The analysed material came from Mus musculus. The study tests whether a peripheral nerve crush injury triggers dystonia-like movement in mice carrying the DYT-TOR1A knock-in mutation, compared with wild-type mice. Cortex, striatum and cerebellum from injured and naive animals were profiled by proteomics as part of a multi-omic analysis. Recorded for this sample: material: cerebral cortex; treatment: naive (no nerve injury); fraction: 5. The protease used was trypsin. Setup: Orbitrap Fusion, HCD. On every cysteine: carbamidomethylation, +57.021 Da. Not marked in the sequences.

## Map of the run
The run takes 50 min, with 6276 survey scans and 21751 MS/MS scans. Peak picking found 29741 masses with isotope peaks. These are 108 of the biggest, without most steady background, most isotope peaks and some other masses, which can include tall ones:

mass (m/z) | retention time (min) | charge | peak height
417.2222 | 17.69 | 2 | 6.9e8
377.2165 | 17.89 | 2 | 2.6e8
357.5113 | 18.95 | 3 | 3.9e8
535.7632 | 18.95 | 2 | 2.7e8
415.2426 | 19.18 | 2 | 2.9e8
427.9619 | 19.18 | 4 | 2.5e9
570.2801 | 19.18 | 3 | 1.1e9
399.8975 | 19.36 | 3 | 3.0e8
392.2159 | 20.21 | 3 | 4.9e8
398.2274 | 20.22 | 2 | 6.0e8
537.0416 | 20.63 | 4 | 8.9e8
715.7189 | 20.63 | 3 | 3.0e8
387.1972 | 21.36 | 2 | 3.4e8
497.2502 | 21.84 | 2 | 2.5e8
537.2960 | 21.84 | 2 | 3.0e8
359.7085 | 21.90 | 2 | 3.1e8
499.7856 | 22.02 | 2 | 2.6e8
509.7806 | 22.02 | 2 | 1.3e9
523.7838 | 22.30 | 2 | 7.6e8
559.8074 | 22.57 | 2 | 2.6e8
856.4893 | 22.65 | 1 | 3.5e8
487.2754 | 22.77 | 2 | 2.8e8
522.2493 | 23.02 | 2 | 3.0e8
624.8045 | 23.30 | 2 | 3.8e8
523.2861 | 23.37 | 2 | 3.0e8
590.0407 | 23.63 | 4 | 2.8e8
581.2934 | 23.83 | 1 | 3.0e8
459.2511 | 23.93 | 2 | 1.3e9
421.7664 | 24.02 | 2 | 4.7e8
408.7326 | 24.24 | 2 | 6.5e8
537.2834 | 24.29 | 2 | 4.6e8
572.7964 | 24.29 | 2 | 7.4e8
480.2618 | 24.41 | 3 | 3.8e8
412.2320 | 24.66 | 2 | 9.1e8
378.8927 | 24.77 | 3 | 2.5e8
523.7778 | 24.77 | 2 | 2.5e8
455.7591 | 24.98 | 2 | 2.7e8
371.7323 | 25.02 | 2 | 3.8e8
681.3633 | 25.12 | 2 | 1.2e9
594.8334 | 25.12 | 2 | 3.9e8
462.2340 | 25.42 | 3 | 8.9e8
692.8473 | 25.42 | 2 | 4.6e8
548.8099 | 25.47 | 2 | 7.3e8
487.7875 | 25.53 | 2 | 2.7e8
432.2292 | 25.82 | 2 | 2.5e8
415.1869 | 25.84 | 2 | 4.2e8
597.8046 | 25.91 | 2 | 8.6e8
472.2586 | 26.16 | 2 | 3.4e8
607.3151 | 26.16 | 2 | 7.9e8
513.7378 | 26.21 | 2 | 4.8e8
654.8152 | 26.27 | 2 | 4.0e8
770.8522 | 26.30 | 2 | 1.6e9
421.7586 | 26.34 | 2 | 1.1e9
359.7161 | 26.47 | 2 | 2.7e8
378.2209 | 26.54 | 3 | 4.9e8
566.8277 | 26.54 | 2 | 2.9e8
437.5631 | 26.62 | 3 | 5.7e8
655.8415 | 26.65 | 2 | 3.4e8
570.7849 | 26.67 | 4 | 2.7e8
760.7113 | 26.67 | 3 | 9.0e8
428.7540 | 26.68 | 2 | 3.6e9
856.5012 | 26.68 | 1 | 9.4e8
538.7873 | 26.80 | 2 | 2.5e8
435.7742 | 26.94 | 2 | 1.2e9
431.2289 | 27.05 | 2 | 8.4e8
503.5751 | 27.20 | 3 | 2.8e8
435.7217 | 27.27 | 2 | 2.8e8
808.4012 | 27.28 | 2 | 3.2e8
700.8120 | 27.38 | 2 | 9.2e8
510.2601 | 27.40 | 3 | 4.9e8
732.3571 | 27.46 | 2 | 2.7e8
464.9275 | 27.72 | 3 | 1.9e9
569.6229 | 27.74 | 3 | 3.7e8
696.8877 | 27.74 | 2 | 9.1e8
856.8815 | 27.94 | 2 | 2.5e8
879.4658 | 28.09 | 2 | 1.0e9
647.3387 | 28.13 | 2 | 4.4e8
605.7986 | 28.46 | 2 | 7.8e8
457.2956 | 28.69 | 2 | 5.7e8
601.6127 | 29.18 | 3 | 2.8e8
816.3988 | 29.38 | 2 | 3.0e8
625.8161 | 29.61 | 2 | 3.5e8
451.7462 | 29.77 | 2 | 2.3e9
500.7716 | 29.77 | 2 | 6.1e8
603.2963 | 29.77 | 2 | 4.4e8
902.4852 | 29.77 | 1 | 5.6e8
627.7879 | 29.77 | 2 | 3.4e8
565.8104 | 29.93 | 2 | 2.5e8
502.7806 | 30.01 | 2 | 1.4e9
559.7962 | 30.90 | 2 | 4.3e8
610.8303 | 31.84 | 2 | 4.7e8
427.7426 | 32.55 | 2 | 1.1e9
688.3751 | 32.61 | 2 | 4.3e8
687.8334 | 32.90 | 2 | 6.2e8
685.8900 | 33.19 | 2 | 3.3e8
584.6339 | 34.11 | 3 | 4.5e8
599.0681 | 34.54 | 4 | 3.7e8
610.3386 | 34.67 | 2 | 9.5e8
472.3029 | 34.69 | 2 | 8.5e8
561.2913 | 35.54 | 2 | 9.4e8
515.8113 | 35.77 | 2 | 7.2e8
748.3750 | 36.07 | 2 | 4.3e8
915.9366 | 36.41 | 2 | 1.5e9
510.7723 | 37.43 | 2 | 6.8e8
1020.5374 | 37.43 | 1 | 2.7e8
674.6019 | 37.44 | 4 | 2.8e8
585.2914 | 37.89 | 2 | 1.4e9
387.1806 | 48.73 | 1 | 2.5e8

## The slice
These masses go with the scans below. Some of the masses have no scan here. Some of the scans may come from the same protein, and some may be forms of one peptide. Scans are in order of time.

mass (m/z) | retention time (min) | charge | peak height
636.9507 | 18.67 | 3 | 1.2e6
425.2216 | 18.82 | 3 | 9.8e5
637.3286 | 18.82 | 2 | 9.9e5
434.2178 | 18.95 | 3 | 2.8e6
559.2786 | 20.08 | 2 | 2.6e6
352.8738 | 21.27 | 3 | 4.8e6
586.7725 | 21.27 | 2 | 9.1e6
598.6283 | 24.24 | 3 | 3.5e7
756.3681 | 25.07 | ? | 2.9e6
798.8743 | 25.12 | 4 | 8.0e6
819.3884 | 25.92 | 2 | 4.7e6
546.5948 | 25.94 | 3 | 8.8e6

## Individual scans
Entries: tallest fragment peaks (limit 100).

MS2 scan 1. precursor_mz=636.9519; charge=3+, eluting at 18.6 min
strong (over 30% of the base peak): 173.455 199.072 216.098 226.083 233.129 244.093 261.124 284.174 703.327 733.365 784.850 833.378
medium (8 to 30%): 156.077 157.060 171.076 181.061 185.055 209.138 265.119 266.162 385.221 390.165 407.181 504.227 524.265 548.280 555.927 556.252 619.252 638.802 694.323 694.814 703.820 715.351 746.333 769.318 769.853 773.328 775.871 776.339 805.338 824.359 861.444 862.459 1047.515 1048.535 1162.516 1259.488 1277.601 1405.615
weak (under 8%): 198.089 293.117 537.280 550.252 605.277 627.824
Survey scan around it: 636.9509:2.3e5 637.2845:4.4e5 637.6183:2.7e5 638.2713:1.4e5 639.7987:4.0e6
Likeliest peptide: NEPYENDGEKGQYTHK
Confidence: 99%
From: Phosphatidylinositol transfer protein beta isoform (Pitpnb, P53811)
Peak assignments:
216.10	a2+
233.13	int PY-CO
733.37	y6+
226.08	b2-H2O+
244.09	b2+
833.38	y14++
784.85	y13++
703.33	y12++
261.12	int PY
284.17	y2+
1047.52	y9+
390.17	int EPY
861.44	y7+
266.16	y2-H2O+
694.32	y12-H2O++
694.81	y12-NH3++
385.22	y3+
824.36	y14-H2O++
524.27	y9++
548.28	y4+
776.34	y13-NH3++
265.12	int YT
715.35	y6-H2O+
638.80	y11++
1405.62	y12+

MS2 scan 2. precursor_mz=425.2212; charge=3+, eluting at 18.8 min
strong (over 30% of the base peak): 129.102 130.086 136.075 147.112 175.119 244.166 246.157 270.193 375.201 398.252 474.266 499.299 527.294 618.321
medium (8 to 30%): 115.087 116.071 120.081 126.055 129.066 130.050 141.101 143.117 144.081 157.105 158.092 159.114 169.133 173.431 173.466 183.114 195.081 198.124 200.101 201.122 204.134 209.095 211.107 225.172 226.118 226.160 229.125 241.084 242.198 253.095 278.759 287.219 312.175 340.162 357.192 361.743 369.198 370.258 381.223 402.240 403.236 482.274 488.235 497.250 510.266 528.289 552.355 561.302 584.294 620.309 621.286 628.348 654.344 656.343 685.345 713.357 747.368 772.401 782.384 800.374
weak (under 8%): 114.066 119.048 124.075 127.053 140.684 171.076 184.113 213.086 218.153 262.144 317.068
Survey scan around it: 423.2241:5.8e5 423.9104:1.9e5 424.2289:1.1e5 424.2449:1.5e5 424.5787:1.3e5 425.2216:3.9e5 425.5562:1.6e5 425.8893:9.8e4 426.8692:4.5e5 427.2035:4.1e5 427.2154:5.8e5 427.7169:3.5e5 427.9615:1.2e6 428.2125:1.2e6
Likeliest peptide: RLQEEGSVEAR
Confidence: 99%
From: Coiled-coil domain-containing protein 124 (Ccdc124, Q9D8X2)
Peak assignments:
175.12	y1+
375.20	y3+
246.16	y2+
527.29	b4+
398.25	b3+
618.32	y6+
499.30	a4+
270.19	b2+
474.27	y4+
158.09	y1-NH3+
561.30	y5+
357.19	y3-H2O+
713.36	b6+
370.26	a3+
229.13	y4-NH3++
656.34	b5+
510.27	b4-NH3+
782.38	b7-H2O+
747.37	y7+
242.20	a2+
381.22	b3-NH3+

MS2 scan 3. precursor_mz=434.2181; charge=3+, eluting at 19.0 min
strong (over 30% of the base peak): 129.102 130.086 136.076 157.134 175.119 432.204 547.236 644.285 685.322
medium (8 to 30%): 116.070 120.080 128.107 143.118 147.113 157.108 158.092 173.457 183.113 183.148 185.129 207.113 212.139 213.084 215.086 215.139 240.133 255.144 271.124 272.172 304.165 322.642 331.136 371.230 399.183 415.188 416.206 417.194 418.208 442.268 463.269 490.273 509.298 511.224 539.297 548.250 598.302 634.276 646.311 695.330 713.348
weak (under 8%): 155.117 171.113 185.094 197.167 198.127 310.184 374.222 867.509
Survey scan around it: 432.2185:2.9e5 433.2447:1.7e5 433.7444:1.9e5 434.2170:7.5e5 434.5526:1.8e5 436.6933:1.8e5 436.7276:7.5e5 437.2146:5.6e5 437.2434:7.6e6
Likeliest peptide: KELANTPDCPR
Confidence: 90%
From: Phosphatidylinositol transfer protein beta isoform (Pitpnb, P53811)
Peak assignments:
175.12	y1+
432.20	y3+
644.29	y5+
547.24	y4+
158.09	y1-NH3+
255.14	y2-NH3+
272.17	y2+
322.64	y5++
371.23	b3+
442.27	b4+
240.13	b2-H2O+
157.11	y1-H2O+

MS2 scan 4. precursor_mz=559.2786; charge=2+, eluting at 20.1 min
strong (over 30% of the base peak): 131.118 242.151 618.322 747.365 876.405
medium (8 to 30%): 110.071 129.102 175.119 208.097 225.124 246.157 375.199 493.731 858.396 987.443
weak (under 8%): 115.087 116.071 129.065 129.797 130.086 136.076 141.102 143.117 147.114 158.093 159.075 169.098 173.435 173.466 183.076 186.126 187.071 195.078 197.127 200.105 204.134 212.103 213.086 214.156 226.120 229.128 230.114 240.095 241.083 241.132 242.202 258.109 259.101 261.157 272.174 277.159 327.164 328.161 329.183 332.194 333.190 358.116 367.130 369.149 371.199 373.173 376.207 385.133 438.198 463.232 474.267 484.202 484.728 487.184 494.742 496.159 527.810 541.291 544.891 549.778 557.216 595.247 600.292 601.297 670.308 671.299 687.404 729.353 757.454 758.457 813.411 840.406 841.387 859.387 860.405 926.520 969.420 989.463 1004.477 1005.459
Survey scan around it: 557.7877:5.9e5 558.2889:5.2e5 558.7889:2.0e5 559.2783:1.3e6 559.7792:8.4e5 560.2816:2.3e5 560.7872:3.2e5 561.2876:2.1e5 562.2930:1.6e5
Against scan 2, the neutral mass is about 156.10 Da lighter. Recurring here: that scan's y1+, y2+, y3+, y4+, y6+ and y7+. Moved by the same mass: scan 2's b3+ to 242.15 (b2+ here).
Likeliest peptide: LQEEGSVEAR
Confidence: 99%
From: Coiled-coil domain-containing protein 124 (Ccdc124, Q9D8X2)
Peak assignments:
876.41	y8+
618.32	y6+
747.37	y7+
242.15	b2+
246.16	y2+
493.73	y9-H2O++
225.12	b2-NH3+
175.12	y1+
987.44	y9-NH3+
858.40	y8-H2O+
375.20	y3+
474.27	y4+
859.39	y8-NH3+
729.35	y7-H2O+
258.11	int QE
1004.48	y9+
158.09	y1-NH3+
214.16	a2+
229.13	y2-NH3+
230.11	int QE-CO
601.30	y6-NH3+
373.17	int EGSV
159.08	int EG-CO
187.07	int EG

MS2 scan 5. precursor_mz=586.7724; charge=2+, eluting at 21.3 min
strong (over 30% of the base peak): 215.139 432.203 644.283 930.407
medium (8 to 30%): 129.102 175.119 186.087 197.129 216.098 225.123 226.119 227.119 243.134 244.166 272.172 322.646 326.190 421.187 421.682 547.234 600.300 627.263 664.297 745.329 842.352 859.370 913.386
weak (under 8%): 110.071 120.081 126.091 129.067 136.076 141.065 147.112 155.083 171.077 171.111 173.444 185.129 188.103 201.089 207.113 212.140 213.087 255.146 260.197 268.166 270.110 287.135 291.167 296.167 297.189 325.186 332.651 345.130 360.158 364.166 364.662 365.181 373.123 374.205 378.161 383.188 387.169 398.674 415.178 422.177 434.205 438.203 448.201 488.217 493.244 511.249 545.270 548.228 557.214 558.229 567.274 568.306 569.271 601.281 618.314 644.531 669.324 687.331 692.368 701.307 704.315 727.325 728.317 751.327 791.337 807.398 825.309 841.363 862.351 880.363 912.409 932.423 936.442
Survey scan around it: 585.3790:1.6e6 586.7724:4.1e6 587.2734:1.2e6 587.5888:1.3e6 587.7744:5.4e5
Compared with scan 3, the neutral mass is about 128.10 Da lighter. The peaks in common include that scan's y1+, y2+, y3+, y4+, y5+ and y5++. Moved by the same mass: that scan's b3+ to 243.13 (b2+ here).
Likeliest peptide: ELANTPDCPR
Confidence: 99%
From: Phosphatidylinositol transfer protein beta isoform (Pitpnb, P53811)
Peak assignments:
644.28	y5+
215.14	a2+
432.20	y3+
930.41	y8+
859.37	y7+
243.13	b2+
745.33	y6+
272.17	y2+
547.23	y4+
186.09	int AN
216.10	int NT
913.39	y8-NH3+
175.12	y1+
842.35	y7-NH3+
322.65	y5++
421.68	y7-NH3++
225.12	b2-H2O+
421.19	y7-H2O++
627.26	y5-NH3+
364.17	y6-H2O++
415.18	y3-NH3+
213.09	int PD
255.15	y2-NH3+
287.14	int ANT
912.41	y8-H2O+
841.36	y7-H2O+
188.10	int NT-CO
511.25	b5-H2O+
727.33	y6-H2O+
185.13	int LA
Another precursor seems to contribute: M[+15.9949]KPDFSSAESPEM[+15.9949]SGK/3 at m/z 587.26, with y1+ 147.11, y3+ 291.17, y4+ 438.20, b4+ 488.22, y6+ 664.30, y7+ 751.33

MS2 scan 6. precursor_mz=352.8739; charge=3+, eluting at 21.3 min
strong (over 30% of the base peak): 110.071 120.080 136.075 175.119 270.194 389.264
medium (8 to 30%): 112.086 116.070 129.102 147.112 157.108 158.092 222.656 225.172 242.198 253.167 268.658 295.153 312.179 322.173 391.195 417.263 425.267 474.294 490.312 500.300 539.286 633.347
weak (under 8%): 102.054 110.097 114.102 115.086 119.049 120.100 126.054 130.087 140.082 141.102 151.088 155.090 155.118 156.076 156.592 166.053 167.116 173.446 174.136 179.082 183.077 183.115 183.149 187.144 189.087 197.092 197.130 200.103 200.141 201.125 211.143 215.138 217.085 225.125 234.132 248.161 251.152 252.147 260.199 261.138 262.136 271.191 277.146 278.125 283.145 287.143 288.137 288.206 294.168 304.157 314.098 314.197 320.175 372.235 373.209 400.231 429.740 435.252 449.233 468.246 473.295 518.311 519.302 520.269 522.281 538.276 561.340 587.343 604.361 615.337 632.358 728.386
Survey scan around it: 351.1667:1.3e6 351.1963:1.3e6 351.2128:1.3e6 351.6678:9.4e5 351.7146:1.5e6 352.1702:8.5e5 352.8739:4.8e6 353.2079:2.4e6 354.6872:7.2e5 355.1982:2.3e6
Likeliest peptide: RIFTNLHR
Confidence: 99%
From: Phosphatidylinositol transfer protein beta isoform (Pitpnb, P53811)
Peak assignments:
175.12	y1+
120.08	imm. F
270.19	b2+
389.26	a3+
110.07	imm. H
242.20	a2+
312.18	y2+
157.11	y1-H2O+
417.26	b3+
158.09	y1-NH3+
112.09	imm. R-NH3
500.30	b4-H2O+
253.17	b2-NH3+
425.27	y3+
490.31	a4+
295.15	y2-NH3+
156.59	y2++
251.15	int LH
632.36	b5+
518.31	b4+
522.28	y4-NH3+
294.17	y2-H2O+
604.36	a5+
400.23	b3-NH3+
615.34	b5-NH3+

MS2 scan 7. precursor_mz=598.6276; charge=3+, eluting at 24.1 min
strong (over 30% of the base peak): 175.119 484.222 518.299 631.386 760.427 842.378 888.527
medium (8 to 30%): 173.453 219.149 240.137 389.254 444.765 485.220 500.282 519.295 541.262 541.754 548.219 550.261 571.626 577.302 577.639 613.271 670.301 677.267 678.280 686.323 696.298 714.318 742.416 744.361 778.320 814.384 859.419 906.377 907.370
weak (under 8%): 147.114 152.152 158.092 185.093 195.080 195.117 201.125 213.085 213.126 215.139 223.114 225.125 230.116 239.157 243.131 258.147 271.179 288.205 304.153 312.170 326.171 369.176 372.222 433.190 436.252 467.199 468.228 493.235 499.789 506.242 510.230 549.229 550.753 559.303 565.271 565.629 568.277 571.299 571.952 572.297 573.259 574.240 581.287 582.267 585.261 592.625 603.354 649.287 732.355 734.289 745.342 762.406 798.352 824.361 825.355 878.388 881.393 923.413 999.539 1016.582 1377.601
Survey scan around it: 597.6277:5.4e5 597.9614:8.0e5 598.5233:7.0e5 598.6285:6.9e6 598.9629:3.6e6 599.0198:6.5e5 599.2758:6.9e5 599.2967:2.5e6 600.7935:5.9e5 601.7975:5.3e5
Likeliest peptide: RM[+15.9949]EDETQKELETLR
Confidence: 99%
From: a variant or close relative of Phosphatidylinositol transfer protein beta isoform (Pitpnb, P53811)
Peak assignments:
760.43	y6+
631.39	y5+
888.53	y7+
518.30	y4+
484.22	b4-CH4SO+
175.12	y1+
842.38	b7-CH4SO+
240.14	int KE-H2O
677.27	b5+
548.22	b4+
577.64	precursor-CH4SO+++ isotope
389.25	y3+
906.38	b7+
577.30	precursor-CH4SO+++
778.32	b6+
742.42	y6-H2O+
500.28	y4-H2O+
444.77	y7++
499.79	y8-H2O++
1016.58	y8+
288.21	y2+
230.12	int TQ
215.14	int TL
158.09	y1-NH3+
745.34	b12-NH3++
433.19	b3+
271.18	y2-NH3+
592.63	precursor-H2O+++
573.26	b9-H2O++
436.25	y7-NH3++
258.15	int KE

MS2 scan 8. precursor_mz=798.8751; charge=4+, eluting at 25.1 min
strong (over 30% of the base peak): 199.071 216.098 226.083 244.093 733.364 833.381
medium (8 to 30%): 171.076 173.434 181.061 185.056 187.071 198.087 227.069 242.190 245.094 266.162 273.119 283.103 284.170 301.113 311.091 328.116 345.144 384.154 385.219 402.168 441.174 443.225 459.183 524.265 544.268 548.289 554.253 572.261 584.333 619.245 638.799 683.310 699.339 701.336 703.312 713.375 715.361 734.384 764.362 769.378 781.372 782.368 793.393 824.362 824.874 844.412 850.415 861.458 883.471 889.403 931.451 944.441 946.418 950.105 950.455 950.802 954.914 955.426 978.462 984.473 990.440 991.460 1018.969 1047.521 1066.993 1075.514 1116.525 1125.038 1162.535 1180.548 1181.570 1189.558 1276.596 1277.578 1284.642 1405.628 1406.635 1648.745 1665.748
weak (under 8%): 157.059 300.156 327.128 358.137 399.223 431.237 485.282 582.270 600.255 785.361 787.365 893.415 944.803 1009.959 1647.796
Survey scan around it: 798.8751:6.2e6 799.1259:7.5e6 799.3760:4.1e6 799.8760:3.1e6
Compared with scan 1, this peptide measures about 1283.64 Da heavier. The peaks in common include scan 1's y6+, y7+, y9+, y9++, y11++, y12+, y12++ and y14++.
Likeliest peptide: NETGGGEGIEVLKNEPYENDGEKGQYTHK
Confidence: 99%
From: Phosphatidylinositol transfer protein beta isoform (Pitpnb, P53811)
Peak assignments:
244.09	b2+
216.10	a2+
833.38	y14++
226.08	b2-H2O+
733.36	y6+
1018.97	y17++
1047.52	y9+
284.17	y2+
1665.75	y14+
1075.51	y18++
1276.60	y11+
861.46	y7+
824.87	y14-NH3++
954.91	y16++
187.07	int GE
524.27	y9++
1189.56	y20++
638.80	y11++
227.07	b2-NH3+
345.14	b3+
548.29	y4+
441.17	b5-H2O+
946.42	y16-NH3++
385.22	y3+
266.16	y2-H2O+
1284.64	b13+
301.11	int GGGE
1125.04	y19++
384.15	b4-H2O+
950.11	y26+++
1406.64	y12+ isotope
273.12	int TGGG
1180.55	y20-H2O++
1116.53	y19-NH3++
1405.63	y12+
402.17	b4+
443.23	int EKGQ
328.12	b3-NH3+
889.40	y15-NH3++
1648.75	y14-NH3+
824.36	y14-H2O++
764.36	b15++
793.39	y20+++
703.31	y12++
1162.54	y10+
459.18	b5+
715.36	y6-H2O+
1066.99	y18-NH3++
1009.96	y17-H2O++
300.16	int EGI
399.22	int GIEV
327.13	b3-H2O+
431.24	y7++

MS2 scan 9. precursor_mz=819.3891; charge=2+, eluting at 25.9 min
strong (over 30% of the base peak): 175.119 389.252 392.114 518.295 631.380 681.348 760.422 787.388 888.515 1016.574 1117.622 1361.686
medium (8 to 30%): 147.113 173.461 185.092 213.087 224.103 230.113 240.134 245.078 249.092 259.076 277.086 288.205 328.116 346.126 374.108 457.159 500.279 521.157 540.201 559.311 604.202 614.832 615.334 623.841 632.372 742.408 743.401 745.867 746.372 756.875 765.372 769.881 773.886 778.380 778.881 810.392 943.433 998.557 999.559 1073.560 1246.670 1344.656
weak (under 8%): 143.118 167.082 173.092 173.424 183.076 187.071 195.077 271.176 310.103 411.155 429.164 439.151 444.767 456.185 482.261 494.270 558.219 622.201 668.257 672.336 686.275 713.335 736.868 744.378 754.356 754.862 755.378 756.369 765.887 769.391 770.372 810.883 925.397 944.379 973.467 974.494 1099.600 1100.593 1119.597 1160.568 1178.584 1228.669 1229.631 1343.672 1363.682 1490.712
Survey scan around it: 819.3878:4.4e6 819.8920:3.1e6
Relative to scan 7, the neutral mass is about 156.10 Da lighter. The peaks in common include scan 7's y2+, y3+, y4+, y5+, y6+, y7+, y7++ and y8+. Moved by the same mass: that scan's b3+ to 277.09 (b2+ here), b4+ to 392.11 (b3+ here), b5+ to 521.16 (b4+ here).
Likeliest peptide: M[+15.9949]EDETQKELETLR
Confidence: 99%
From: a variant or close relative of Phosphatidylinositol transfer protein beta isoform (Pitpnb, P53811)
Peak assignments:
787.39	precursor-CH4SO++
760.42	y6+
888.52	y7+
631.38	y5+
1117.62	y9+
1016.57	y8+
175.12	y1+
389.25	y3+
518.30	y4+
1361.69	y11+
392.11	b3+
681.35	y11++
328.12	b3-CH4SO+
277.09	b2+
1246.67	y10+
213.09	b2-CH4SO+
249.09	a2+
999.56	y8-NH3+
245.08	int ED
521.16	b4+
457.16	b4-CH4SO+
742.41	y6-H2O+
259.08	b2-H2O+
623.84	y10++
998.56	y8-H2O+
615.33	y10-NH3++
230.11	int TQ
559.31	y9++
288.21	y2+
746.37	y12++ isotope
500.28	y4-H2O+
346.13	int DET
1344.66	y11-NH3+
374.11	b3-H2O+
614.83	y10-H2O++
745.87	y12++
604.20	b5-H2O+
743.40	y6-NH3+
810.39	precursor-H2O++
1100.59	y9-NH3+
1229.63	y10-NH3+
736.87	y12-H2O++
810.88	precursor-NH3++
672.34	y11-H2O++
1099.60	y9-H2O+
271.18	y2-NH3+
1343.67	y11-H2O+
622.20	b5+
444.77	y7++
1228.67	y10-H2O+

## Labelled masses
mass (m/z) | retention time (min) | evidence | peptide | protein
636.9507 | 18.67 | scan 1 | NEPYENDGEKGQYTHK | Pitpnb
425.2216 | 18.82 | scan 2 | RLQEEGSVEAR | Ccdc124
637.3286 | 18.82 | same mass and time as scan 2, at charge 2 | RLQEEGSVEAR | Ccdc124
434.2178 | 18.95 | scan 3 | KELANTPDCPR | Pitpnb
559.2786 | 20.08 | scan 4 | LQEEGSVEAR | Ccdc124
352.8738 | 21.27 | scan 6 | RIFTNLHR | Pitpnb
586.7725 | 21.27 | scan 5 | ELANTPDCPR | Pitpnb
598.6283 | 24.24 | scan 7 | RM[+15.9949]EDETQKELETLR | a variant or close relative of Pitpnb
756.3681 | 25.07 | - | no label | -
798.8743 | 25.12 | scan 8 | NETGGGEGIEVLKNEPYENDGEKGQYTHK | Pitpnb
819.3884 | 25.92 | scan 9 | M[+15.9949]EDETQKELETLR | a variant or close relative of Pitpnb
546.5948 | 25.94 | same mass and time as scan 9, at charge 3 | M[+15.9949]EDETQKELETLR | a variant or close relative of Pitpnb

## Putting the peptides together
- Scans 1, 3, 5, 6, 7, 8 and 9: 7 peptides of Phosphatidylinositol transfer protein beta isoform (Pitpnb, P53811) or of its close relatives.
- Scans 2 and 4: 2 peptides of Coiled-coil domain-containing protein 124 (Ccdc124, Q9D8X2). These scans cover residues 130-140 of its 217 residues.